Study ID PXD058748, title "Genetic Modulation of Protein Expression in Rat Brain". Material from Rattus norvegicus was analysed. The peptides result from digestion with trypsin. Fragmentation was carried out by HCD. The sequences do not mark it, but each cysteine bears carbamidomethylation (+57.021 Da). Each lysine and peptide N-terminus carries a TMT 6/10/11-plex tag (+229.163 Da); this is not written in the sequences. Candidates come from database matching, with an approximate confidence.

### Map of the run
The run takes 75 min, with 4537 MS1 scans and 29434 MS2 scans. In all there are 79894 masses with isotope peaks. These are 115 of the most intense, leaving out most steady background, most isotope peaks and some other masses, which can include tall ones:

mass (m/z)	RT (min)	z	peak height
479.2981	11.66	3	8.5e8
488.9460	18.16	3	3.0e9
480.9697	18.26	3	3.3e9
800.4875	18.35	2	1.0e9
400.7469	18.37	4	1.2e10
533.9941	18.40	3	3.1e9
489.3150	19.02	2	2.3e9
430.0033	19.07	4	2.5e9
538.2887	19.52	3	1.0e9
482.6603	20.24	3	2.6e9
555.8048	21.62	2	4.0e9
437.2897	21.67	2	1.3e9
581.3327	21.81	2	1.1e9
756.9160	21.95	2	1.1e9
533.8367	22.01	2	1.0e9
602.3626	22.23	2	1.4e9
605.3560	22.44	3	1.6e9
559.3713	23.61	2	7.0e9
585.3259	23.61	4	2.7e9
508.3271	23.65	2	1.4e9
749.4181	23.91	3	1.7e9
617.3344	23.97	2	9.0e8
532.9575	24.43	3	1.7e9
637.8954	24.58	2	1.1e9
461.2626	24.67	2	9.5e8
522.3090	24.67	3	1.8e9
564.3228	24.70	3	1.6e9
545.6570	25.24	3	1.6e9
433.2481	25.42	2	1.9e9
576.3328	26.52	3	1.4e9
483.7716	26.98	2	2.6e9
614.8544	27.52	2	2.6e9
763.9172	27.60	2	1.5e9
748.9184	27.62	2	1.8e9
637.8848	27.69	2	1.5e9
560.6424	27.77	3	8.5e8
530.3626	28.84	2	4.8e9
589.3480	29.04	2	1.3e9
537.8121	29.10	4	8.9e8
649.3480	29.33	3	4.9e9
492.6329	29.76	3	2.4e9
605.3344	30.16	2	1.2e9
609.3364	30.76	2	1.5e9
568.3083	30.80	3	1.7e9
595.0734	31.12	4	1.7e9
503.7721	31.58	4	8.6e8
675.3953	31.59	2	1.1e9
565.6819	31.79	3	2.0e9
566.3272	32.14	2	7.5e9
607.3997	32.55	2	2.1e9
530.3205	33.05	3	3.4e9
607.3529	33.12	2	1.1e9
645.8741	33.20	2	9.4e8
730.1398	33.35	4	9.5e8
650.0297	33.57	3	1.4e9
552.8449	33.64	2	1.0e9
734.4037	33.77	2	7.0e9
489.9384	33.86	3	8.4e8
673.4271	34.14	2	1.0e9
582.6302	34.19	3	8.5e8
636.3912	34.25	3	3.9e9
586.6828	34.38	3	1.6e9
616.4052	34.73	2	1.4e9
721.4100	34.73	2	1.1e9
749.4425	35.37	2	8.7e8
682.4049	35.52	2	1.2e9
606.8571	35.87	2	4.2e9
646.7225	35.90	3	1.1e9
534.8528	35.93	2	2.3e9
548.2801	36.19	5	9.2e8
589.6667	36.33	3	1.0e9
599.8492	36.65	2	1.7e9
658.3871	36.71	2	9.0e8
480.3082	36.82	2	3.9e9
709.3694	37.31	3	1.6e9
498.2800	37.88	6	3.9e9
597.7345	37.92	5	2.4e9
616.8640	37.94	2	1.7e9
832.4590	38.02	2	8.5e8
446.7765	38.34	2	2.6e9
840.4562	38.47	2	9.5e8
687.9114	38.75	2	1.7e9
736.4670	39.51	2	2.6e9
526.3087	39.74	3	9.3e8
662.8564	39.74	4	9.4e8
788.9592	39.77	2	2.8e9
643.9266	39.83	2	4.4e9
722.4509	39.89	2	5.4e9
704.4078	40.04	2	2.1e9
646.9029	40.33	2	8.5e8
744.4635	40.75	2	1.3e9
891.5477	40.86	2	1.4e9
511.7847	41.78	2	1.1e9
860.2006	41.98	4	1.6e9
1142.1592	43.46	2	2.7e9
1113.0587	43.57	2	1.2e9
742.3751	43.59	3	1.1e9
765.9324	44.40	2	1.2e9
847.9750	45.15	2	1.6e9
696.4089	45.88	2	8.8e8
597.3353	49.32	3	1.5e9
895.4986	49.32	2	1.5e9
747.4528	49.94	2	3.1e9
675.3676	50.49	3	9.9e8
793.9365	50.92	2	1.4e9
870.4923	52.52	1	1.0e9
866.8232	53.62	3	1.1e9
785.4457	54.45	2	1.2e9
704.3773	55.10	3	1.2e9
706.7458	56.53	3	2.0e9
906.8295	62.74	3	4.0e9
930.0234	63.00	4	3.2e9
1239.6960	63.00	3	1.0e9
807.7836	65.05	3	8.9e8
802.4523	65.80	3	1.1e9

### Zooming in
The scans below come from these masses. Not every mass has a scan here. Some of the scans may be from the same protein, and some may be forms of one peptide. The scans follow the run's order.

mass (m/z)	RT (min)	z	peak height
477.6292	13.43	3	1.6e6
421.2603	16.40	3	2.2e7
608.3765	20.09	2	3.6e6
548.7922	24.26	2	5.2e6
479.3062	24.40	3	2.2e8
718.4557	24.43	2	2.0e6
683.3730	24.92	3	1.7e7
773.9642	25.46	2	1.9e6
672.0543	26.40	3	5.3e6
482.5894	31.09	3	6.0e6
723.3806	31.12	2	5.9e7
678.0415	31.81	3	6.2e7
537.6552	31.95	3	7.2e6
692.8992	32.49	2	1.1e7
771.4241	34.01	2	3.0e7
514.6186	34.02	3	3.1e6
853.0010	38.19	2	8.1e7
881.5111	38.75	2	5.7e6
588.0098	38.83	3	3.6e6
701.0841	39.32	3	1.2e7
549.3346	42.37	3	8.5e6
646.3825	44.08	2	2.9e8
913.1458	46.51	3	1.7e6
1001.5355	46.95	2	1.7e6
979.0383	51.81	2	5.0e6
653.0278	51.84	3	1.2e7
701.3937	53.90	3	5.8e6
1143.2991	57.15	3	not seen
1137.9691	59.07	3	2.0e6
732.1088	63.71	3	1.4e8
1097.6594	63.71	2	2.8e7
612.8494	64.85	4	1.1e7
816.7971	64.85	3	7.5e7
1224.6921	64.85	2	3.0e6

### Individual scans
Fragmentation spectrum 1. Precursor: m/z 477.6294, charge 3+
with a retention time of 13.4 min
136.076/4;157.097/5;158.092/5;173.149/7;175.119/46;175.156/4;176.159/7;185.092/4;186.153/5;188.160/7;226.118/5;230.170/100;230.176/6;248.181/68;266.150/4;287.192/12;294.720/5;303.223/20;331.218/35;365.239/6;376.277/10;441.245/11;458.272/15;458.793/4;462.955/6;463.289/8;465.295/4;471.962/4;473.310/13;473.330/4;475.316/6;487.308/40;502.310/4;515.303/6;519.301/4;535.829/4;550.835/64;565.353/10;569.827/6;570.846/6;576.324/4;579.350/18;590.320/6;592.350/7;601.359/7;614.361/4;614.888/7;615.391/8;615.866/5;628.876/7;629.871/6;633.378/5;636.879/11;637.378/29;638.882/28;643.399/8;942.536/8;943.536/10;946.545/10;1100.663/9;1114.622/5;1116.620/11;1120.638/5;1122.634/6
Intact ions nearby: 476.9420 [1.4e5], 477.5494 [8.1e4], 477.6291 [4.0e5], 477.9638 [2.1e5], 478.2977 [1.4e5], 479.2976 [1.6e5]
Identified fragments: 175.119 -> y1; 458.272 -> y4; 458.793 -> y6²⁺; 502.310 -> y7²⁺; 1100.663 -> y8; 550.835 -> y8²⁺; 331.218 -> b1; 515.303 -> b3; 487.308 -> b5²⁺; 535.829 -> b6²⁺; 579.350 -> b7²⁺; 158.092 -> y1-NH3; 441.245 -> y4-NH3; 303.223 -> a1; 643.399 -> int. PSTK; 230.170 -> whole tag
Proposed peptides:
1. TPSTKPSVR, 99%
Protein: MTSS I-BAR domain containing 1 (Mtss1, A0ABK0LKU5)

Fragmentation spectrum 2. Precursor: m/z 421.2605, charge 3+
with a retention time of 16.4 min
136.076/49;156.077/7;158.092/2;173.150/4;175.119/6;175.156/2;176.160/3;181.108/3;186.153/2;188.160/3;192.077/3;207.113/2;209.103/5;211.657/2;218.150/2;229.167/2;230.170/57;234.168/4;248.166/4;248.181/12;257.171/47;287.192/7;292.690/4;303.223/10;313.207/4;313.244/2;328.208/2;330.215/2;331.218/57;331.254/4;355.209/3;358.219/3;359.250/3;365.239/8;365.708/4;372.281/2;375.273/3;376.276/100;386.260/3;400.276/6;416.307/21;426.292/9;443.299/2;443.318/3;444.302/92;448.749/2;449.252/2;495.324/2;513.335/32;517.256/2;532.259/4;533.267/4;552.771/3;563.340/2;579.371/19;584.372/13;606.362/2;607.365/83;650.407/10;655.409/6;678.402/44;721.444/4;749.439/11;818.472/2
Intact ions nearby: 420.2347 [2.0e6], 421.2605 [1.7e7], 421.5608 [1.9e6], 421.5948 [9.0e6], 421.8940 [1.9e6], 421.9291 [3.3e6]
Identified fragments: 376.276 -> y1; 513.335 -> y2; 257.171 -> y2²⁺; 584.372 -> y3; 292.690 -> y3²⁺; 655.409 -> y4; 328.208 -> y4²⁺; 818.472 -> y5; 331.218 -> b1; 444.302 -> b2; 607.365 -> b3; 678.402 -> b4; 749.439 -> b5; 359.250 -> y1-NH3; 495.324 -> y2-H2O; 426.292 -> b2-H2O; 303.223 -> a1; 416.307 -> a2; 579.371 -> a3; 650.407 -> a4; 721.444 -> a5; 181.108 -> int. AH-CO; 209.103 -> int. AH; 136.076 -> Imm-Y; 230.170 -> whole tag
Proposed peptides:
1. TIYAAHK, 99%
Protein: Synaptojanin-1 (Synj1, Q62910)

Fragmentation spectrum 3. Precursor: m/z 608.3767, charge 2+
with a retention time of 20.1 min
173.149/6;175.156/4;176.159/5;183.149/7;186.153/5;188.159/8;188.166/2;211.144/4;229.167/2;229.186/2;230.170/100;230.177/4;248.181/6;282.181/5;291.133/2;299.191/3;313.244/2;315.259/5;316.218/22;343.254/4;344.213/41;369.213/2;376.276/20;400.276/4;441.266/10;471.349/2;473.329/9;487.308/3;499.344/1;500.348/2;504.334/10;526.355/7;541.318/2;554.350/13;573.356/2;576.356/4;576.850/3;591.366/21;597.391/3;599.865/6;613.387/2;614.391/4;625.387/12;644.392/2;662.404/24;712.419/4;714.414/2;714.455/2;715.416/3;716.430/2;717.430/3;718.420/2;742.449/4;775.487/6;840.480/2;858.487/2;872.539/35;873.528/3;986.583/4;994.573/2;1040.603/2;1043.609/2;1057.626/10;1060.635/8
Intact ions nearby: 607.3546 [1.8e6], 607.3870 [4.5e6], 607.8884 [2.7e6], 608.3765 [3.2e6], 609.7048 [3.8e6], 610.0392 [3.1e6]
Identified fragments: 376.276 -> y1; 504.334 -> y2; 591.366 -> y3; 662.404 -> y4; 775.487 -> y5; 872.539 -> y6; 344.213 -> b1; 441.266 -> b2; 554.350 -> b3; 625.387 -> b4; 712.419 -> b5; 840.480 -> b6; 487.308 -> y2-NH3; 573.356 -> y3-H2O; 644.392 -> y4-H2O; 316.218 -> a1; 526.355 -> a3; 597.391 -> a4; 599.865 -> prec-NH3²⁺; 183.149 -> int. PL-CO; 211.144 -> int. PL; 282.181 -> int. PLA; 369.213 -> int. PLAS; 230.170 -> whole tag
Proposed peptides:
1. NPLASQK, 99%
Protein: Glutamate receptor-interacting protein 1 (Grip1, P97879)

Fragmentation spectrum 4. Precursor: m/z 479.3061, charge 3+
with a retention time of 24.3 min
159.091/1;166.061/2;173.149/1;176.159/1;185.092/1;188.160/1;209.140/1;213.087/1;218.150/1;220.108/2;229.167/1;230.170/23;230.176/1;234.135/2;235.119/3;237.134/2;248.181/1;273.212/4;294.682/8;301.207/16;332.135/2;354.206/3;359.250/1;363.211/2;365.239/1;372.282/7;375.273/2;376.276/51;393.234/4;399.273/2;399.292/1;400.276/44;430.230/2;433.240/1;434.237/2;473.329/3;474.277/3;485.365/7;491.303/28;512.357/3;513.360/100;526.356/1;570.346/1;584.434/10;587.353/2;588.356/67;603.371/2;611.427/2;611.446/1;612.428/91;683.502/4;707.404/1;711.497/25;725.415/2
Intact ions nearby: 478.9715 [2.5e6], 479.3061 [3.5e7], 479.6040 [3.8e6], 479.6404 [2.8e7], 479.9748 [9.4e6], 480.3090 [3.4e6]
Identified fragments: 376.276 -> y1; 491.303 -> y2; 588.356 -> y3; 294.682 -> y3²⁺; 725.415 -> y4; 363.211 -> y4²⁺; 301.207 -> b1; 400.276 -> b2; 513.360 -> b3; 612.428 -> b4; 711.497 -> b5; 359.250 -> y1-NH3; 474.277 -> y2-NH3; 570.346 -> y3-H2O; 707.404 -> y4-H2O; 354.206 -> y4-H2O²⁺; 273.212 -> a1; 372.282 -> a2; 485.365 -> a3; 584.434 -> a4; 683.502 -> a5; 185.092 -> int. PD-CO; 209.140 -> int. VH-CO; 213.087 -> int. PD; 235.119 -> int. HP; 237.134 -> int. VH; 230.170 -> whole tag
Proposed peptides:
1. AVLVVHPDK, 99%
Protein: Auxilin (Dnajc6, A0A8I6AMT9)

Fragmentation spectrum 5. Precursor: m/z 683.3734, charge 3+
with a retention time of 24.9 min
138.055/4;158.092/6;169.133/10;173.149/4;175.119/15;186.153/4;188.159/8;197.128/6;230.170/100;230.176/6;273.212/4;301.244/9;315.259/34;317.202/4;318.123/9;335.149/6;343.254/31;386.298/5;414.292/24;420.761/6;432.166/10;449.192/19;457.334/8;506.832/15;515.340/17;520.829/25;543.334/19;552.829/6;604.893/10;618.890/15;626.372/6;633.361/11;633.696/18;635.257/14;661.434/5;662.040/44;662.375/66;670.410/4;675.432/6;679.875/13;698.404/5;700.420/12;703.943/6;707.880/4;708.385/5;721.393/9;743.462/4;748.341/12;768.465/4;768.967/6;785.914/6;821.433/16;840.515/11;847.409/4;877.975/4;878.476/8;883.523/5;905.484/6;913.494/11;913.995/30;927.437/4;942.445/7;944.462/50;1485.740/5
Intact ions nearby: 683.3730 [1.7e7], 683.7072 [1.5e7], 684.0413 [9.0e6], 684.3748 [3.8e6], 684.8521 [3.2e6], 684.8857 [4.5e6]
Identified fragments: 175.119 -> y1; 335.149 -> y2; 449.192 -> y3; 635.257 -> y5; 748.341 -> y6; 847.409 -> y7; 944.462 -> y8; 679.875 -> y10²⁺; 343.254 -> b1; 414.292 -> b2; 543.334 -> b3; 552.829 -> b6²⁺; 158.092 -> y1-NH3; 318.123 -> y2-NH3; 432.166 -> y3-NH3; 927.437 -> y8-NH3; 626.372 -> b4-CH4SO; 315.259 -> a1; 386.298 -> a2; 515.340 -> a3; 662.040 -> prec-CH4SO³⁺; 230.170 -> whole tag; 662.375 -> prec-CH4SO³⁺ 13C
Proposed peptides:
1. IAEM[Oxidation]GKPVLGENCR, 99%
Protein: Sodium/calcium exchanger 2 (Slc8a2, P48768)

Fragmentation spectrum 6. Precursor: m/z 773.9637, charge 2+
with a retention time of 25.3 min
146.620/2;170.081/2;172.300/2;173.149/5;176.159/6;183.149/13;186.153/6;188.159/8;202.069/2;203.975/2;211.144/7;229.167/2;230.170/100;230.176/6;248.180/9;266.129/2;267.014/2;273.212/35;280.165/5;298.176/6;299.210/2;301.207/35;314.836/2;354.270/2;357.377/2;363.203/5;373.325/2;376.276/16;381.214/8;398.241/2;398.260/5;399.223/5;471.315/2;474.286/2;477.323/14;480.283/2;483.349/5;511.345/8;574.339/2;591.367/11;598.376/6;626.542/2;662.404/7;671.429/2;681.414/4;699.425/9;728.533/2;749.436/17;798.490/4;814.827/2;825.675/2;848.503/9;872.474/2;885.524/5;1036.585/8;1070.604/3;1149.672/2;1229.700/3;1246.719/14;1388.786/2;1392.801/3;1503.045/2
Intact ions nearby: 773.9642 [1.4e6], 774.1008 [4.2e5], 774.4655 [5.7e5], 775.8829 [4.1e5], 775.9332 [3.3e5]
Identified fragments: 376.276 -> y1; 477.323 -> y2; 591.367 -> y3; 662.404 -> y4; 749.436 -> y5; 848.503 -> y6; 1036.585 -> y8; 1149.672 -> y9; 1246.719 -> y10; 301.207 -> b1; 398.260 -> b2; 511.345 -> b3; 598.376 -> b4; 699.425 -> b5; 798.490 -> b6; 885.524 -> b7; 1070.604 -> b9; 574.339 -> y3-NH3; 1229.700 -> y10-NH3; 681.414 -> b5-H2O; 273.212 -> a1; 483.349 -> a3; 671.429 -> a5; 183.149 -> int. PL-CO; 211.144 -> int. PL; 280.165 -> int. PLS-H2O; 298.176 -> int. PLS; 399.223 -> int. PLST; 230.170 -> whole tag
Proposed peptides:
1. APLSTVSANTK, 99%
Protein: Low density lipoprotein receptor adapter protein 1 (Ldlrap1, D3ZAR1)

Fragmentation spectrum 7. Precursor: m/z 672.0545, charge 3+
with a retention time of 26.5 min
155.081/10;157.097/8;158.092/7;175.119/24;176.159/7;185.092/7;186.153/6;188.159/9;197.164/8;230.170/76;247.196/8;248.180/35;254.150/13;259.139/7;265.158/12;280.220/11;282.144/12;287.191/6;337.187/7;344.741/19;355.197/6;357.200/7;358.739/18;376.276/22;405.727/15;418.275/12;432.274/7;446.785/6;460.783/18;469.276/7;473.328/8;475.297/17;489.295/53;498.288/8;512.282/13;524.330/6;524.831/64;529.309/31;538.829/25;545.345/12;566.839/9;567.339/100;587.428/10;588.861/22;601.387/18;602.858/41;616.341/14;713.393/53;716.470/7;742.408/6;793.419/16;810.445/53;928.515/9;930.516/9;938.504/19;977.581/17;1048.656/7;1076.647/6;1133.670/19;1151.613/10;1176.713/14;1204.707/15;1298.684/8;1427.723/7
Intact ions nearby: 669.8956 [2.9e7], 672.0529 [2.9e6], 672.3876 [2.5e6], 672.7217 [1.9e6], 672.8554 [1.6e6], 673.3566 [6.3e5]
Identified fragments: 175.119 -> y1; 529.309 -> y5; 265.158 -> y5²⁺; 616.341 -> y6; 713.393 -> y7; 357.200 -> y7²⁺; 810.445 -> y8; 405.727 -> y8²⁺; 938.504 -> y10; 1151.613 -> y13; 1298.684 -> y14; 1427.723 -> y15; 587.428 -> b1; 716.470 -> b2; 358.739 -> b2²⁺; 432.274 -> b3²⁺; 460.783 -> b4²⁺; 977.581 -> b5; 489.295 -> b5²⁺; 1076.647 -> b6; 538.829 -> b6²⁺; 1133.670 -> b7; 567.339 -> b7²⁺; 1204.707 -> b8; 602.858 -> b8²⁺; 158.092 -> y1-NH3; 259.139 -> y2-NH3; 512.282 -> y5-NH3; 793.419 -> y8-NH3; 1048.656 -> a6; 1176.713 -> a8; 155.081 -> int. PG; 157.097 -> int. GV; 185.092 -> int. PS; 254.150 -> int. PGV; 282.144 -> int. PPS; 355.197 -> int. PGVT; 230.170 -> whole tag
Proposed peptides:
1. KEFGGVGAPPSPGVTR, 99%
Protein: Synaptojanin-1 (Synj1, Q62910)

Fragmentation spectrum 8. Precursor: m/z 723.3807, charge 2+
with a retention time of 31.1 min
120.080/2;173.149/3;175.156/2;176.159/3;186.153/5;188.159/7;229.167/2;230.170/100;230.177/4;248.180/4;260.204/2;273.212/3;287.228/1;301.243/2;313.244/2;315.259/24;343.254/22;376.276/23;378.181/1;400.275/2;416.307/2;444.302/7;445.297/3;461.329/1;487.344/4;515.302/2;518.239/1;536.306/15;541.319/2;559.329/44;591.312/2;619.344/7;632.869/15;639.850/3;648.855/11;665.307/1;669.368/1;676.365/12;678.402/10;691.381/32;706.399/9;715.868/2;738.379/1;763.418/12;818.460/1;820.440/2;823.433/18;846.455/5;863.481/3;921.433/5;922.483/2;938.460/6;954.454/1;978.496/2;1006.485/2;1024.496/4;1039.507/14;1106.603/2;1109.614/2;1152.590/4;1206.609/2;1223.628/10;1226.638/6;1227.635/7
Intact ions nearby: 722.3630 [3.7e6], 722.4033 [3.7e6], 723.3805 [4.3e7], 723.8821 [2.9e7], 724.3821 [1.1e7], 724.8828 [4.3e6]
Identified fragments: 376.276 -> y1; 536.306 -> y2; 343.254 -> b1; 444.302 -> b2; 559.329 -> b3; 706.399 -> b4; 763.418 -> b5; 619.344 -> y3-CH4SO; 676.365 -> y4-CH4SO; 823.433 -> y5-CH4SO; 938.460 -> y6-CH4SO; 1039.507 -> y7-CH4SO; 541.319 -> b3-H2O; 846.455 -> b6-CH4SO; 1006.485 -> b7-CH4SO; 315.259 -> a1; 416.307 -> a2; 678.402 -> a4; 691.381 -> prec-CH4SO²⁺; 120.080 -> Imm-F; 230.170 -> whole tag
Proposed peptides:
1. ITDFGM[Oxidation]CK, 99%
Protein: Protein kinase C gamma type (Prkcg, P63319)

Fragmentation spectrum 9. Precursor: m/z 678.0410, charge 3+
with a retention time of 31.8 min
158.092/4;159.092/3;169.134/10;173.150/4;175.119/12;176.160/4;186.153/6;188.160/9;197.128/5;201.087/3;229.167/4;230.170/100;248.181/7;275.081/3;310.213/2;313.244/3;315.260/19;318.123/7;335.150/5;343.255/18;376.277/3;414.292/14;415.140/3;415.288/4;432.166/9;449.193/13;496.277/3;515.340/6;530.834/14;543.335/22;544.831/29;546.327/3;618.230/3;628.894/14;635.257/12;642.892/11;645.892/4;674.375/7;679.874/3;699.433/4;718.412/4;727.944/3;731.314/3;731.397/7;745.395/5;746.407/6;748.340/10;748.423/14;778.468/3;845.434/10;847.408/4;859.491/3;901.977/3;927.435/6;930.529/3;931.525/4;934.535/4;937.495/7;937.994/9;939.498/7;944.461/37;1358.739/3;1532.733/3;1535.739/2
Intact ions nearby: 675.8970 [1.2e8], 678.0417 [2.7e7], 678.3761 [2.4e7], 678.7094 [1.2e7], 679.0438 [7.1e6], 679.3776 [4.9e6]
Relative to scan 5, the neutral mass is about 16.00 Da lighter. Recurring here: that scan's y1, y2, y3, y5, y6, y7, y8 and y10²⁺. Moved by the same mass, divided by the ion's charge: scan 5's b6²⁺ to 544.831.
Identified fragments: 175.119 -> y1; 335.150 -> y2; 449.193 -> y3; 635.257 -> y5; 748.340 -> y6; 847.408 -> y7; 944.461 -> y8; 1358.739 -> y10; 679.874 -> y10²⁺; 745.395 -> y11²⁺; 845.434 -> y13²⁺; 343.255 -> b1; 414.292 -> b2; 543.335 -> b3; 674.375 -> b4; 731.397 -> b5; 544.831 -> b6²⁺; 642.892 -> b8²⁺; 699.433 -> b9²⁺; 727.944 -> b10²⁺; 158.092 -> y1-NH3; 318.123 -> y2-NH3; 432.166 -> y3-NH3; 618.230 -> y5-NH3; 731.314 -> y6-NH3; 927.435 -> y8-NH3; 315.260 -> a1; 515.340 -> a3; 169.134 -> int. PV-CO; 197.128 -> int. PV; 201.087 -> int. AE; 275.081 -> int. NC; 310.213 -> int. PVL; 415.288 -> int. GK; 496.277 -> int. PVLGE; 546.327 -> int. MGK; 230.170 -> whole tag
Proposed peptides:
1. IAEMGKPVLGENCR, 99%
Protein: Sodium/calcium exchanger 2 (Slc8a2, P48768)

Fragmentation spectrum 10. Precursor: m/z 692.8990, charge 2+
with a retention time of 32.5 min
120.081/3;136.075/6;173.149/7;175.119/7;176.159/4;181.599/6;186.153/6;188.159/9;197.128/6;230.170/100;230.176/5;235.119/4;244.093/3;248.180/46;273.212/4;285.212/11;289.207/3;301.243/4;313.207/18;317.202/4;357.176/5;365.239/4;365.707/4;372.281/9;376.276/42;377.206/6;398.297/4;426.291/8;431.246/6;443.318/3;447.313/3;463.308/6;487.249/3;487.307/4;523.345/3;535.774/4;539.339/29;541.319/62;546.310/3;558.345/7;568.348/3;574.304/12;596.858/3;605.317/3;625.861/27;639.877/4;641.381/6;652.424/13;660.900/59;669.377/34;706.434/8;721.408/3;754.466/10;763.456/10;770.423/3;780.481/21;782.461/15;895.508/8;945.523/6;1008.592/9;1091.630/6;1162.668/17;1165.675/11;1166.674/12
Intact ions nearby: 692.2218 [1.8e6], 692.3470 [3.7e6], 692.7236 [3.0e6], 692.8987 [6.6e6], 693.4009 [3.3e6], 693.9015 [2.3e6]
Identified fragments: 376.276 -> y1; 539.339 -> y2; 652.424 -> y3; 780.481 -> y4; 895.508 -> y5; 1008.592 -> y6; 377.206 -> b1; 605.317 -> b3; 763.456 -> y4-NH3; 426.291 -> b2-CH4SO; 541.319 -> b3-CH4SO; 669.377 -> b4-CH4SO; 782.461 -> b5-CH4SO; 945.523 -> b6-CH4SO; 660.900 -> prec-CH4SO²⁺; 136.075 -> Imm-Y; 230.170 -> whole tag
Proposed peptides:
1. M[Oxidation]LDQLYK, 99%
Protein: Plexin-B1 (Plxnb1, D3ZDX5)

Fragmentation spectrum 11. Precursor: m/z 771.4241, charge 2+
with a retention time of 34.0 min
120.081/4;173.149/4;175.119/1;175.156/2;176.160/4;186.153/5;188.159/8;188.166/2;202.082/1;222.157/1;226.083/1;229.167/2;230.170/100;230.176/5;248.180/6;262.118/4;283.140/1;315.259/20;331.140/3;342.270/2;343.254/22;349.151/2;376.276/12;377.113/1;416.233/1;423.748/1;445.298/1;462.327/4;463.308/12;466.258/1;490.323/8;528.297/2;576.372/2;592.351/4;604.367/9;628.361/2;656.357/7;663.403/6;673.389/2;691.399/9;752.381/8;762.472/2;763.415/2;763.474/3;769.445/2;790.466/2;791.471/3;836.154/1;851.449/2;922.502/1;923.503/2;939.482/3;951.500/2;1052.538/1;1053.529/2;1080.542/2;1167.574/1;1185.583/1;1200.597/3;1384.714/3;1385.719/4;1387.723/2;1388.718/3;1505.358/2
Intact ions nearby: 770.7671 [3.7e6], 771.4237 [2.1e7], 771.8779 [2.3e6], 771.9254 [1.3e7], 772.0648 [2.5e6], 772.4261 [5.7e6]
Identified fragments: 376.276 -> y1; 463.308 -> y2; 592.351 -> y3; 752.381 -> y4; 851.449 -> y5; 343.254 -> b1; 490.323 -> b2; 604.367 -> b3; 691.399 -> b4; 790.466 -> b5; 445.298 -> y2-H2O; 673.389 -> b4-H2O; 315.259 -> a1; 462.327 -> a2; 576.372 -> a3; 663.403 -> a4; 762.472 -> a5; 331.140 -> int. FNS-H2O; 349.151 -> int. FNS; 377.113 -> int. CES; 120.081 -> Imm-F; 230.170 -> whole tag
Proposed peptides:
1. LFNSVCESK, 99%
Protein: N(alpha)-acetyltransferase 15, NatA auxiliary subunit (Naa15, D3ZD89)

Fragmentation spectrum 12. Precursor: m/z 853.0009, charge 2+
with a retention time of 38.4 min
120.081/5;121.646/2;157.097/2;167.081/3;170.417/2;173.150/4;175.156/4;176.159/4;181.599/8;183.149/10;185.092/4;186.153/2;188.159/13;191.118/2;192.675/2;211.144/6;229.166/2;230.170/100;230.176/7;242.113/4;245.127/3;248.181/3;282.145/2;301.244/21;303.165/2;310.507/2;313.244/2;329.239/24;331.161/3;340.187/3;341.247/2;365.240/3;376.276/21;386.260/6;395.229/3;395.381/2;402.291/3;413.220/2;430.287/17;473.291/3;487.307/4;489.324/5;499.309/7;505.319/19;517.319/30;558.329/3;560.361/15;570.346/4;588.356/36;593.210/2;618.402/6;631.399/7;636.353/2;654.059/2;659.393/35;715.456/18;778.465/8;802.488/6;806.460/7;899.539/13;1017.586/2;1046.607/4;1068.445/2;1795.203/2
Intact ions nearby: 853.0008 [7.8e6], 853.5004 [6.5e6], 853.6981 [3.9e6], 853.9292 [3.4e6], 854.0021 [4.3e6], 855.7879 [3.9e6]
Identified fragments: 376.276 -> y1; 505.319 -> y2; 618.402 -> y3; 715.456 -> y4; 802.488 -> y5; 899.539 -> y6; 1046.607 -> y7; 329.239 -> b1; 430.287 -> b2; 517.319 -> b3; 588.356 -> b4; 659.393 -> b5; 806.460 -> b6; 487.307 -> y2-H2O; 499.309 -> b3-H2O; 570.346 -> b4-H2O; 301.244 -> a1; 402.291 -> a2; 489.324 -> a3; 560.361 -> a4; 631.399 -> a5; 778.465 -> a6; 157.097 -> int. PS-CO; 167.081 -> int. PS-H2O; 183.149 -> int. PI-CO; 185.092 -> int. PS; 211.144 -> int. PI; 245.127 -> int. FP; 282.145 -> int. PSP; 331.161 -> int. TSAA; 340.187 -> int. PIE; 395.229 -> int. PSPI; 120.081 -> Imm-F; 230.170 -> whole tag
Proposed peptides:
1. VTSAAFPSPIEK, 99%
Protein: Ig gamma-1 chain C region (P20759)

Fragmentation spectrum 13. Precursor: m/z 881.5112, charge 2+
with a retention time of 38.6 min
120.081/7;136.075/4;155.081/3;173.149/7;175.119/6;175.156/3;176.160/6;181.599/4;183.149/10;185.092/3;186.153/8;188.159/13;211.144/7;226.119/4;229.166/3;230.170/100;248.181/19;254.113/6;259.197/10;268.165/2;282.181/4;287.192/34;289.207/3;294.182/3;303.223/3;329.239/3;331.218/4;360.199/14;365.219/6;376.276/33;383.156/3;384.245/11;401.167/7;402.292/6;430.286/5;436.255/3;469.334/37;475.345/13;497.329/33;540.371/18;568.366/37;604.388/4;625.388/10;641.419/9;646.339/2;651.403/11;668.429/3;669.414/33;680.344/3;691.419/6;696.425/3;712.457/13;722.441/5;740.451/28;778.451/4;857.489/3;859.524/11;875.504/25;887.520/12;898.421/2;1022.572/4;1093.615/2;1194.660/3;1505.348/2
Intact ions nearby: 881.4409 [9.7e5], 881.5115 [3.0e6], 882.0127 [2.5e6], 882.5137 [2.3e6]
Identified fragments: 376.276 -> y1; 475.345 -> y2; 604.388 -> y3; 691.419 -> y4; 778.451 -> y5; 875.504 -> y6; 1022.572 -> y7; 1093.615 -> y8; 1194.660 -> y9; 287.192 -> b1; 384.245 -> b2; 497.329 -> b3; 568.366 -> b4; 669.414 -> b5; 740.451 -> b6; 887.520 -> b7; 857.489 -> y6-H2O; 651.403 -> b5-H2O; 722.441 -> b6-H2O; 259.197 -> a1; 469.334 -> a3; 540.371 -> a4; 641.419 -> a5; 712.457 -> a6; 859.524 -> a7; 183.149 -> int. PL-CO; 185.092 -> int. PS; 211.144 -> int. PL; 282.181 -> int. PLA; 401.167 -> int. PSSE; 120.081 -> Imm-F; 230.170 -> whole tag
Proposed peptides:
1. GPLATAFPSSEVK, 99%
Protein: Centromere/kinetochore protein zw10 homolog (Zw10, Q4V8C2)

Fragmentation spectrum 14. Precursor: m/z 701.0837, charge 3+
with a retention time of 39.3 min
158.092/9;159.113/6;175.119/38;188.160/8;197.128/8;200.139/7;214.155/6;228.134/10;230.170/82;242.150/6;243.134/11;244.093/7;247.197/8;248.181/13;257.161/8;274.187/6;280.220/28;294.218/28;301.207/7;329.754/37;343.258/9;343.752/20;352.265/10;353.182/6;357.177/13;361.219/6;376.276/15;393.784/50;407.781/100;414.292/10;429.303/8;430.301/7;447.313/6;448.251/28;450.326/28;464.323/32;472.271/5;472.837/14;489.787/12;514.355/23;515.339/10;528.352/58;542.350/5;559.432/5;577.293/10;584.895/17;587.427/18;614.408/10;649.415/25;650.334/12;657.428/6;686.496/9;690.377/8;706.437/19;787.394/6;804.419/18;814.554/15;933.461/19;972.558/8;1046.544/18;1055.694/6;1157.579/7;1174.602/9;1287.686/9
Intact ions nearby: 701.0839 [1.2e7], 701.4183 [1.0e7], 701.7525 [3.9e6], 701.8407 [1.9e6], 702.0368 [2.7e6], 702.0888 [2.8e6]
Identified fragments: 175.119 -> y1; 274.187 -> y2; 361.219 -> y3; 448.251 -> y4; 577.293 -> y5; 690.377 -> y6; 804.419 -> y7; 933.461 -> y8; 1046.544 -> y9; 1174.602 -> y10; 1287.686 -> y11; 587.427 -> b1; 294.218 -> b1²⁺; 686.496 -> b2; 343.752 -> b2²⁺; 814.554 -> b3; 407.781 -> b3²⁺; 464.323 -> b4²⁺; 1055.694 -> b5; 528.352 -> b5²⁺; 584.895 -> b6²⁺; 649.415 -> b7²⁺; 706.437 -> b8²⁺; 158.092 -> y1-NH3; 257.161 -> y2-NH3; 787.394 -> y7-NH3; 1157.579 -> y10-NH3; 559.432 -> a1; 200.139 -> int. VQ-CO; 214.155 -> int. QI-CO; 228.134 -> int. VQ; 242.150 -> int. QI; 243.134 -> int. LE; 244.093 -> int. EN; 357.177 -> int. LEN; 230.170 -> whole tag
Proposed peptides:
1. KVQIQLENLESSVR, 99%
Protein: Plexin-B1 (Plxnb1, D3ZDX5)

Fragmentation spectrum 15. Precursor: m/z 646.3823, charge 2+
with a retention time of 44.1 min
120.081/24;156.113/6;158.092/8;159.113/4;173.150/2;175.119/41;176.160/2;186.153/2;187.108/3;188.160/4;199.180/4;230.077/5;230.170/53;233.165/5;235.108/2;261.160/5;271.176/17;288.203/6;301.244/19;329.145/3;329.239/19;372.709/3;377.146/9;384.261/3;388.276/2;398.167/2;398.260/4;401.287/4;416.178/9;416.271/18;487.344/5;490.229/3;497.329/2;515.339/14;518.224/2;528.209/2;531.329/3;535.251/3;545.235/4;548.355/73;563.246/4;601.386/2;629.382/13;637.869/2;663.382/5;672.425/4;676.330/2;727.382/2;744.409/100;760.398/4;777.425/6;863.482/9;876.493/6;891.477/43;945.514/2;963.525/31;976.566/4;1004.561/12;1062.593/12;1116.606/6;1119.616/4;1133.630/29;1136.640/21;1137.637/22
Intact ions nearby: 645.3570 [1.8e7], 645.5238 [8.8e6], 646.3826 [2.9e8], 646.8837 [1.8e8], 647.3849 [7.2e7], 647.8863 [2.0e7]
Identified fragments: 175.119 -> y1; 288.203 -> y2; 401.287 -> y3; 548.355 -> y4; 663.382 -> y5; 777.425 -> y6; 876.493 -> y7; 963.525 -> y8; 329.239 -> b1; 416.271 -> b2; 515.339 -> b3; 629.382 -> b4; 744.409 -> b5; 891.477 -> b6; 1004.561 -> b7; 158.092 -> y1-NH3; 271.176 -> y2-NH3; 384.261 -> y3-NH3; 531.329 -> y4-NH3; 760.398 -> y6-NH3; 945.514 -> y8-H2O; 398.260 -> b2-H2O; 497.329 -> b3-H2O; 727.382 -> b5-NH3; 301.244 -> a1; 388.276 -> a2; 487.344 -> a3; 601.386 -> a4; 863.482 -> a6; 976.566 -> a7; 637.869 -> prec-NH3²⁺; 159.113 -> int. SV-CO; 187.108 -> int. SV; 230.077 -> int. ND; 233.165 -> int. FI-CO; 261.160 -> int. FI; 329.145 -> int. VND; 377.146 -> int. NDF; 416.178 -> int. SVND; 490.229 -> int. NDFI; 120.081 -> Imm-F; 230.170 -> whole tag
Proposed peptides:
1. VSVNDFIIR, 99%
Protein: Ac1164 (Pdhx, Q7TQ85)

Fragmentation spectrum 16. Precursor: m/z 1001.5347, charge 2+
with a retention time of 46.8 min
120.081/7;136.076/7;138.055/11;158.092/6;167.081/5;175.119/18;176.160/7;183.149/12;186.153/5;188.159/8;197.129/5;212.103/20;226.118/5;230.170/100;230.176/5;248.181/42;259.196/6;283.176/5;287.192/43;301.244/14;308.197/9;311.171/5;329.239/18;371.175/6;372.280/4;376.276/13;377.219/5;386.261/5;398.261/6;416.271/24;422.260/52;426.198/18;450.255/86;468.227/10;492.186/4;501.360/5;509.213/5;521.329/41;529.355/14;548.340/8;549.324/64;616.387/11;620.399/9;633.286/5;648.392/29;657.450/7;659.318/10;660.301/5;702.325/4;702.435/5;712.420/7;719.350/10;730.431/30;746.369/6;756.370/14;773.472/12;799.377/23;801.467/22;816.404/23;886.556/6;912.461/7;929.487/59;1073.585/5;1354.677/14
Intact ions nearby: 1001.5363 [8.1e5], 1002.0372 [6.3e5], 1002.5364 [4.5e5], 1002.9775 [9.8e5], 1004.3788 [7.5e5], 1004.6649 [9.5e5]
Identified fragments: 175.119 -> y1; 509.213 -> y4; 719.350 -> y6; 816.404 -> y7; 929.487 -> y8; 1354.677 -> y12; 287.192 -> b1; 450.255 -> b2; 549.324 -> b3; 648.392 -> b4; 1073.585 -> b8; 158.092 -> y1-NH3; 492.186 -> y4-NH3; 702.325 -> y6-NH3; 799.377 -> y7-NH3; 912.461 -> y8-NH3; 259.196 -> a1; 422.260 -> a2; 521.329 -> a3; 620.399 -> a4; 197.129 -> int. VP; 212.103 -> int. PN; 308.197 -> int. LPP; 311.171 -> int. VPN; 371.175 -> int. PLC; 426.198 -> int. PNVD; 468.227 -> int. PPLC; 136.076 -> Imm-Y; 230.170 -> whole tag
Proposed peptides:
1. GYVVPNVDLPPLCSSR, 99%
Protein: Exosome complex component RRP43 (Exosc8, A6JVC8)

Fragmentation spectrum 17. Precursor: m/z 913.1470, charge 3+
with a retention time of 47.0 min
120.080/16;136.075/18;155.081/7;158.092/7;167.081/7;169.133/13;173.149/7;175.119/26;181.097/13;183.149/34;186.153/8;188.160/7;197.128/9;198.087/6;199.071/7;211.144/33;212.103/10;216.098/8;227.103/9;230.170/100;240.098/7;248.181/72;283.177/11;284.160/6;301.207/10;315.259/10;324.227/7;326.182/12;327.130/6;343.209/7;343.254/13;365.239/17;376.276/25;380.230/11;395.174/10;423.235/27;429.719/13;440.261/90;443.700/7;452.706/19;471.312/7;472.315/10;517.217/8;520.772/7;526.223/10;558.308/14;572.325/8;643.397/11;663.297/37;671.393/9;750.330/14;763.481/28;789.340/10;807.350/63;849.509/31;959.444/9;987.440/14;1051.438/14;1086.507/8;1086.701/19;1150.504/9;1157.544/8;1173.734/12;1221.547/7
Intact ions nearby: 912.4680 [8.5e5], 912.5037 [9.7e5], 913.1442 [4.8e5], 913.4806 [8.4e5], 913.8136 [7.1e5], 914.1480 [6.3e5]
Identified fragments: 175.119 -> y1; 343.209 -> y3; 440.261 -> y4; 763.481 -> y7; 1086.701 -> y10; 1173.734 -> y11; 301.207 -> b1; 663.297 -> b4; 750.330 -> b5; 807.350 -> b6; 1051.438 -> b8; 1150.504 -> b9; 1221.547 -> b10; 158.092 -> y1-NH3; 326.182 -> y3-NH3; 423.235 -> y4-NH3; 789.340 -> b6-H2O; 987.440 -> b8-CH4SO; 1086.507 -> b9-CH4SO; 1157.544 -> b10-CH4SO; 324.227 -> int. PLL; 230.170 -> whole tag
Proposed peptides:
1. ASCDSGPM[Oxidation]VASQQSPLLPLIPPAR, 99%
Protein: Plexin-B1 (Plxnb1, D3ZDX5)

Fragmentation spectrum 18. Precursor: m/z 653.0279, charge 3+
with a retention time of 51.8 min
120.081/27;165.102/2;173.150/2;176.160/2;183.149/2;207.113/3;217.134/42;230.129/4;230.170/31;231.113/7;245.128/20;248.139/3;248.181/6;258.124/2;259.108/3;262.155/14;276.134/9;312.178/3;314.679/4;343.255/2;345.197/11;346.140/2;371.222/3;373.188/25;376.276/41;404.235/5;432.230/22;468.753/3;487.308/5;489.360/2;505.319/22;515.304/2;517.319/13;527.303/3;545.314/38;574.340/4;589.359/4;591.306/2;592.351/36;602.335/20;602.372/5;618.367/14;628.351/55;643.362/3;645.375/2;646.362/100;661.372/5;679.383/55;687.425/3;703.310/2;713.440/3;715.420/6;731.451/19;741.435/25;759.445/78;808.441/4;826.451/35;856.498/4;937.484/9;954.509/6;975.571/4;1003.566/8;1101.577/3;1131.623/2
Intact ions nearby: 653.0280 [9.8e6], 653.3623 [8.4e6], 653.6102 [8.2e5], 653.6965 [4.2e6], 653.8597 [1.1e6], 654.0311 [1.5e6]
Identified fragments: 376.276 -> y1; 505.319 -> y2; 592.351 -> y3; 679.383 -> y4; 826.451 -> y5; 954.509 -> y6; 1101.577 -> y7; 345.197 -> b1; 432.230 -> b2; 545.314 -> b3; 646.362 -> b4; 759.445 -> b5; 856.498 -> b6; 1003.566 -> b7; 1131.623 -> b8; 487.308 -> y2-H2O; 574.340 -> y3-H2O; 661.372 -> y4-H2O; 808.441 -> y5-H2O; 937.484 -> y6-NH3; 468.753 -> y6-H2O²⁺; 591.306 -> y8-NH3²⁺; 527.303 -> b3-H2O; 628.351 -> b4-H2O; 741.435 -> b5-H2O; 404.235 -> a2; 517.319 -> a3; 618.367 -> a4; 731.451 -> a5; 975.571 -> a7; 217.134 -> int. PF-CO; 245.128 -> int. PF; 248.139 -> int. FQ-CO; 276.134 -> int. FQ; 373.188 -> int. PFQ; 120.081 -> Imm-F; 230.170 -> whole tag
Proposed peptides:
1. DSLTLPFQFSSEK, 99%
Protein: Elongator complex protein 5 (Elp5, Q6IUP3)

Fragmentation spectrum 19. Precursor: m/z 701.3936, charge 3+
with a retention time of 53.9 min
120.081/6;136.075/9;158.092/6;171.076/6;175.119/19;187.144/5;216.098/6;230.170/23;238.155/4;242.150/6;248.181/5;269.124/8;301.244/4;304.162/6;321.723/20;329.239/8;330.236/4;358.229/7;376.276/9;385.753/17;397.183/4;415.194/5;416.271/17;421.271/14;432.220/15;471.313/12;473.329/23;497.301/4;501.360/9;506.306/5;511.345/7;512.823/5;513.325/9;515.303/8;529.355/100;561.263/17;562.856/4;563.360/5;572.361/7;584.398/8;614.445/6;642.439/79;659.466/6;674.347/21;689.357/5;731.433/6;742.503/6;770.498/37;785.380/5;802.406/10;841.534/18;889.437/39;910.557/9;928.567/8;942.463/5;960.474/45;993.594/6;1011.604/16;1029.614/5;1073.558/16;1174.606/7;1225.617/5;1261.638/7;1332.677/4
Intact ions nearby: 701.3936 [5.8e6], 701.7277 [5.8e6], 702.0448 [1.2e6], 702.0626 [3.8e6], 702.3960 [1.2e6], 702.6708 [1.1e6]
Identified fragments: 175.119 -> y1; 304.162 -> y2; 432.220 -> y3; 561.263 -> y4; 674.347 -> y5; 802.406 -> y6; 889.437 -> y7; 960.474 -> y8; 1073.558 -> y9; 1174.606 -> y10; 1261.638 -> y11; 1332.677 -> y12; 329.239 -> b1; 416.271 -> b2; 529.355 -> b3; 642.439 -> b4; 770.498 -> b5; 841.534 -> b6; 928.567 -> b7; 1029.614 -> b8; 158.092 -> y1-NH3; 415.194 -> y3-NH3; 785.380 -> y6-NH3; 942.463 -> y8-H2O; 511.345 -> b3-H2O; 910.557 -> b7-H2O; 1011.604 -> b8-H2O; 301.244 -> a1; 501.360 -> a3; 614.445 -> a4; 742.503 -> a5; 216.098 -> int. SQ; 242.150 -> int. LQ; 230.170 -> whole tag
Proposed peptides:
1. VSLLQASTLASQLEQER, 99%
Protein: Myosin phosphatase Rho interacting protein (Mprip, A0A0G2JUR5)

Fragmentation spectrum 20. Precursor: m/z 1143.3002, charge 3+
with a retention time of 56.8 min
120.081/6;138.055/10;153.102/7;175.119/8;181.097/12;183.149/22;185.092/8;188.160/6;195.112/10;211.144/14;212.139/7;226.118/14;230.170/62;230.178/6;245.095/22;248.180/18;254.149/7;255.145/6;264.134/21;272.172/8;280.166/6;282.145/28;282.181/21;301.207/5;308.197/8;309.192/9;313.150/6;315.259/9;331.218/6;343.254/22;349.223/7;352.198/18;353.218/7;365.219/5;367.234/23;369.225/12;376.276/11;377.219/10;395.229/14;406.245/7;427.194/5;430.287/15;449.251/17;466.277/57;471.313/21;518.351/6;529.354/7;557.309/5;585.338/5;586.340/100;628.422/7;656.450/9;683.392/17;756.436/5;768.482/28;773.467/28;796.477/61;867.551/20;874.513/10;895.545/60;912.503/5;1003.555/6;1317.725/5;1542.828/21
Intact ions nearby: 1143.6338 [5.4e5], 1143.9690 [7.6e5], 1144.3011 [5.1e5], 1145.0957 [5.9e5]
Identified fragments: 175.119 -> y1; 272.172 -> y2; 369.225 -> y3; 466.277 -> y4; 773.467 -> y7; 874.513 -> y8; 1003.555 -> y9; 1317.725 -> y12; 1542.828 -> y14; 343.254 -> b1; 471.313 -> b2; 586.340 -> b3; 683.392 -> b4; 796.477 -> b5; 895.545 -> b6; 255.145 -> y2-NH3; 352.198 -> y3-NH3; 449.251 -> y4-NH3; 756.436 -> y7-NH3; 315.259 -> a1; 768.482 -> a5; 867.551 -> a6; 183.149 -> int. PL-CO; 185.092 -> int. PS; 195.112 -> int. PP; 211.144 -> int. PL; 226.118 -> int. PQ; 245.095 -> int. PM[Oxidation]; 264.134 -> int. PPS-H2O; 282.145 -> int. PPS; 282.181 -> int. PIA; 308.197 -> int. PPL; 313.150 -> int. PQS; 353.218 -> int. PIAA; 395.229 -> int. PPSI; 427.194 -> int. PQSN; 230.170 -> whole tag
Proposed peptides:
1. LQDPLVPIAAPM[Oxidation]PPSIPQSNLETPPLPPPR, 99%
Protein: Synaptojanin-1 (Synj1, Q62910)

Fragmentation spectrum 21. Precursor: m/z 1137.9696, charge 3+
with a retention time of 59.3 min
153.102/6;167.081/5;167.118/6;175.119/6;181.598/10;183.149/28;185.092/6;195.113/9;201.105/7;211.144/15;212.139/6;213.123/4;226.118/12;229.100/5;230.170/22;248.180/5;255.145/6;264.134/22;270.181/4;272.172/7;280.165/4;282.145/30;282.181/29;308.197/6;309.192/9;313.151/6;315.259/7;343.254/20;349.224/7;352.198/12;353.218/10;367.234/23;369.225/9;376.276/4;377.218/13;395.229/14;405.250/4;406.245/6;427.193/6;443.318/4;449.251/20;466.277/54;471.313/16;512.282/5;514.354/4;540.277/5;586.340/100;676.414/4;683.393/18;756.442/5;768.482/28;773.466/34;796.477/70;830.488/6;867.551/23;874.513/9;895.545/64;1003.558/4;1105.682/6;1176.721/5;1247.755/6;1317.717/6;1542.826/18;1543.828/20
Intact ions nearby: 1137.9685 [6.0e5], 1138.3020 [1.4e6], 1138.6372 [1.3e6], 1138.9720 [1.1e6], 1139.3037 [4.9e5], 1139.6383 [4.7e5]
Against scan 20, the neutral mass is about 15.99 Da lighter. Recurring here: that scan's y2, y3, y4, y7, y8, y9, y12 and y14.
Identified fragments: 175.119 -> y1; 272.172 -> y2; 369.225 -> y3; 466.277 -> y4; 676.414 -> y6; 773.466 -> y7; 874.513 -> y8; 1003.558 -> y9; 1317.717 -> y12; 1542.826 -> y14; 343.254 -> b1; 471.313 -> b2; 586.340 -> b3; 683.393 -> b4; 796.477 -> b5; 895.545 -> b6; 1105.682 -> b8; 1176.721 -> b9; 1247.755 -> b10; 255.145 -> y2-NH3; 352.198 -> y3-NH3; 449.251 -> y4-NH3; 756.442 -> y7-NH3; 315.259 -> a1; 443.318 -> a2; 768.482 -> a5; 867.551 -> a6; 167.081 -> int. PS-H2O; 167.118 -> int. PP-CO; 183.149 -> int. PL-CO; 185.092 -> int. PS; 195.113 -> int. PP; 201.105 -> int. PM-CO; 211.144 -> int. PL; 226.118 -> int. PQ; 229.100 -> int. PM; 264.134 -> int. PPS-H2O; 282.145 -> int. PPS; 282.181 -> int. PIA; 308.197 -> int. PPL; 313.151 -> int. PQS; 353.218 -> int. PIAA; 395.229 -> int. PPSI; 405.250 -> int. PPLP; 427.193 -> int. PQSN; 540.277 -> int. PQSNL; 230.170 -> whole tag; 1543.828 -> y14 13C
Proposed peptides:
1. LQDPLVPIAAPMPPSIPQSNLETPPLPPPR, 99%
Protein: Synaptojanin-1 (Synj1, Q62910)

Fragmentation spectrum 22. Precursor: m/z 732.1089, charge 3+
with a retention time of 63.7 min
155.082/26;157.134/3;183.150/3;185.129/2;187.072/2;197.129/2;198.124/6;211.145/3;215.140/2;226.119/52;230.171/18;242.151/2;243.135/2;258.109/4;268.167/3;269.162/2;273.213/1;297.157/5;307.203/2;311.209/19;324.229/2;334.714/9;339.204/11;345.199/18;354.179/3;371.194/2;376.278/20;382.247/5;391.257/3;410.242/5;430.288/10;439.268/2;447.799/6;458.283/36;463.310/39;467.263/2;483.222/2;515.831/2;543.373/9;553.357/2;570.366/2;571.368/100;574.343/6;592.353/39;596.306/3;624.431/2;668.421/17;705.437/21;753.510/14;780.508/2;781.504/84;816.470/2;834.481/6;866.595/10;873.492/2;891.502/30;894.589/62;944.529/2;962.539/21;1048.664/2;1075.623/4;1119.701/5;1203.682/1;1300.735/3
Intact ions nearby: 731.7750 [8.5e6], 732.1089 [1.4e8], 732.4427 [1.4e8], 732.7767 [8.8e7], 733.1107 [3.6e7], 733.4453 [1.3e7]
Identified fragments: 376.278 -> y1; 463.310 -> y2; 592.353 -> y3; 705.437 -> y4; 834.481 -> y5; 891.502 -> y6; 962.539 -> y7; 1075.623 -> y8; 1203.682 -> y10; 1300.735 -> y11; 345.199 -> b1; 458.283 -> b2; 571.368 -> b3; 668.421 -> b4; 781.504 -> b5; 894.589 -> b6; 1048.664 -> b8; 1119.701 -> b9; 574.343 -> y3-H2O; 816.470 -> y5-H2O; 873.492 -> y6-H2O; 944.529 -> y7-H2O; 553.357 -> b3-H2O; 430.288 -> a2; 543.373 -> a3; 753.510 -> a5; 866.595 -> a6; 155.082 -> int. PG; 157.134 -> int. AI-CO; 183.150 -> int. LP-CO; 185.129 -> int. AI; 187.072 -> int. GE; 211.145 -> int. LP; 215.140 -> int. EI-CO; 226.119 -> int. PGA; 242.151 -> int. GAI; 243.135 -> int. EI; 258.109 -> int. AGE; 268.167 -> int. LPG; 324.229 -> int. LLP; 339.204 -> int. LPGA; 371.194 -> int. IAGE; 410.242 -> int. PGAIA; 467.263 -> int. PGAIAG; 230.171 -> whole tag
Proposed peptides:
1. DLLPLLPGAIAGEIESK, 99%
Protein: Integrin beta (Itgb8, A0ABK0L719)

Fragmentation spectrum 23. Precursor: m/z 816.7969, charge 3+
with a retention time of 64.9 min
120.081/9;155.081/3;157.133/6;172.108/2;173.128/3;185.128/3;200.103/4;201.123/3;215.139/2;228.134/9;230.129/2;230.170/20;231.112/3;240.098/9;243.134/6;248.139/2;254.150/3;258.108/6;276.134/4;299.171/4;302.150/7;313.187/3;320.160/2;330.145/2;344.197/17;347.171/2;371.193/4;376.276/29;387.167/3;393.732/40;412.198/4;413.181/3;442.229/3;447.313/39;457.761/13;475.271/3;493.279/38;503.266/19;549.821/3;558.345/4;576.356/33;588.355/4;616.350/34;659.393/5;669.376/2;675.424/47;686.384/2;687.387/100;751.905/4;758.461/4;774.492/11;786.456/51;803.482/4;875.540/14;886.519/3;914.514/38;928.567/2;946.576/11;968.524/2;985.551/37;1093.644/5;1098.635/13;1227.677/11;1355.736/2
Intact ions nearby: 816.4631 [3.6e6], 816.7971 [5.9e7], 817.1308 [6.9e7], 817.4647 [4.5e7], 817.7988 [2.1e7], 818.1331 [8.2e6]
Identified fragments: 376.276 -> y1; 447.313 -> y2; 576.356 -> y3; 675.424 -> y4; 774.492 -> y5; 875.540 -> y6; 946.576 -> y7; 1093.644 -> y8; 503.266 -> b3; 616.350 -> b4; 687.387 -> b5; 786.456 -> b6; 914.514 -> b7; 985.551 -> b8; 1098.635 -> b9; 1227.677 -> b10; 1355.736 -> b11; 558.345 -> y3-H2O; 928.567 -> y7-H2O; 669.376 -> b5-H2O; 968.524 -> b8-NH3; 475.271 -> a3; 588.355 -> a4; 659.393 -> a5; 758.461 -> a6; 886.519 -> a7; 157.133 -> int. LA-CO; 172.108 -> int. QA-CO; 173.128 -> int. TV-CO; 185.128 -> int. LA; 200.103 -> int. QA; 201.123 -> int. TV; 215.139 -> int. EL-CO; 228.134 -> int. VQ; 240.098 -> int. EQ-H2O; 243.134 -> int. EL; 248.139 -> int. QF-CO; 258.108 -> int. EQ; 276.134 -> int. QF; 299.171 -> int. AVQ; 302.150 -> int. FAT-H2O; 313.187 -> int. QAL; 320.160 -> int. FAT; 347.171 -> int. QFA; 371.193 -> int. LEQ; 442.229 -> int. QALE; 120.081 -> Imm-F; 230.170 -> whole tag
Proposed peptides:
1. SGELAVQALEQFATVVEAK, 99%
Protein: Very long-chain specific acyl-CoA dehydrogenase, mitochondrial (Acadvl, P45953)

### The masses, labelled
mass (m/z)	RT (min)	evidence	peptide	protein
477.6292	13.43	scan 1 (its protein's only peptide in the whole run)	TPSTKPSVR	Mtss1 (rests on one peptide)
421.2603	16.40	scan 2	TIYAAHK	Synj1
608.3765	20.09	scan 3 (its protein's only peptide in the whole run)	NPLASQK	Grip1 (rests on one peptide)
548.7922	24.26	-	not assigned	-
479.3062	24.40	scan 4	AVLVVHPDK	Dnajc6
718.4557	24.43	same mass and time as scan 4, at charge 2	AVLVVHPDK	Dnajc6
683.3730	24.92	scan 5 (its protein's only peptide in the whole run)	IAEM[Oxidation]GKPVLGENCR	Slc8a2 (rests on one peptide)
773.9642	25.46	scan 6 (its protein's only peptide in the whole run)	APLSTVSANTK	Ldlrap1 (rests on one peptide)
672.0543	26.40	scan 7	KEFGGVGAPPSPGVTR	Synj1
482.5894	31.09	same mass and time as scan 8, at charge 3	ITDFGM[Oxidation]CK	Prkcg
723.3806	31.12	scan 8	ITDFGM[Oxidation]CK	Prkcg
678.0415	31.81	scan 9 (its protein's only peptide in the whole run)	IAEMGKPVLGENCR	Slc8a2 (rests on one peptide)
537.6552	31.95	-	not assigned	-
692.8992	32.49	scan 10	M[Oxidation]LDQLYK	Plxnb1
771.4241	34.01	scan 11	LFNSVCESK	Naa15
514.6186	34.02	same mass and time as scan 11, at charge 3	LFNSVCESK	Naa15
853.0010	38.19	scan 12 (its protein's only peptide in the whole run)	VTSAAFPSPIEK	Ig gamma-1 chain C region (P20759) (rests on one peptide)
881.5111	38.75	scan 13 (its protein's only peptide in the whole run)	GPLATAFPSSEVK	Zw10 (rests on one peptide)
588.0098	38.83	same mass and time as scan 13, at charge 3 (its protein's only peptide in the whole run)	GPLATAFPSSEVK	Zw10 (rests on one peptide)
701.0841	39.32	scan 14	KVQIQLENLESSVR	Plxnb1
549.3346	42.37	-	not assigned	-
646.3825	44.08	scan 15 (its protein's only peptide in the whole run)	VSVNDFIIR	Pdhx (rests on one peptide)
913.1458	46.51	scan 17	ASCDSGPM[Oxidation]VASQQSPLLPLIPPAR	Plxnb1
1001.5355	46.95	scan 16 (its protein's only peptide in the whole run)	GYVVPNVDLPPLCSSR	Exosc8 (rests on one peptide)
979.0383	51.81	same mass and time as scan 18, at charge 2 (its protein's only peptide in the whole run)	DSLTLPFQFSSEK	Elp5 (rests on one peptide)
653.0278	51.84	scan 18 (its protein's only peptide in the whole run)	DSLTLPFQFSSEK	Elp5 (rests on one peptide)
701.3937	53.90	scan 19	VSLLQASTLASQLEQER	Mprip
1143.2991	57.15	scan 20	LQDPLVPIAAPM[Oxidation]PPSIPQSNLETPPLPPPR	Synj1
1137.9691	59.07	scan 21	LQDPLVPIAAPMPPSIPQSNLETPPLPPPR	Synj1
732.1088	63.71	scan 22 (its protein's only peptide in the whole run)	DLLPLLPGAIAGEIESK	Itgb8 (rests on one peptide)
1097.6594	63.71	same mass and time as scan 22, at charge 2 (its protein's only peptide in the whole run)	DLLPLLPGAIAGEIESK	Itgb8 (rests on one peptide)
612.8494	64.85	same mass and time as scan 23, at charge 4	SGELAVQALEQFATVVEAK	Acadvl
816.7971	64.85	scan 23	SGELAVQALEQFATVVEAK	Acadvl
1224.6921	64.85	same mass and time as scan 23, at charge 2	SGELAVQALEQFATVVEAK	Acadvl

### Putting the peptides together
- Scans 2, 7, 20 and 21: 3 peptides of Synaptojanin-1 (Synj1, Q62910). These scans cover residues 191-197, 1137-1152 and 1257-1286 of its 1574 residues.
- Scans 10, 14 and 17: 3 peptides of Plexin-B1 (Plxnb1, D3ZDX5). These scans cover residues 664-687, 1510-1523 and 1770-1776 of its 2121 residues.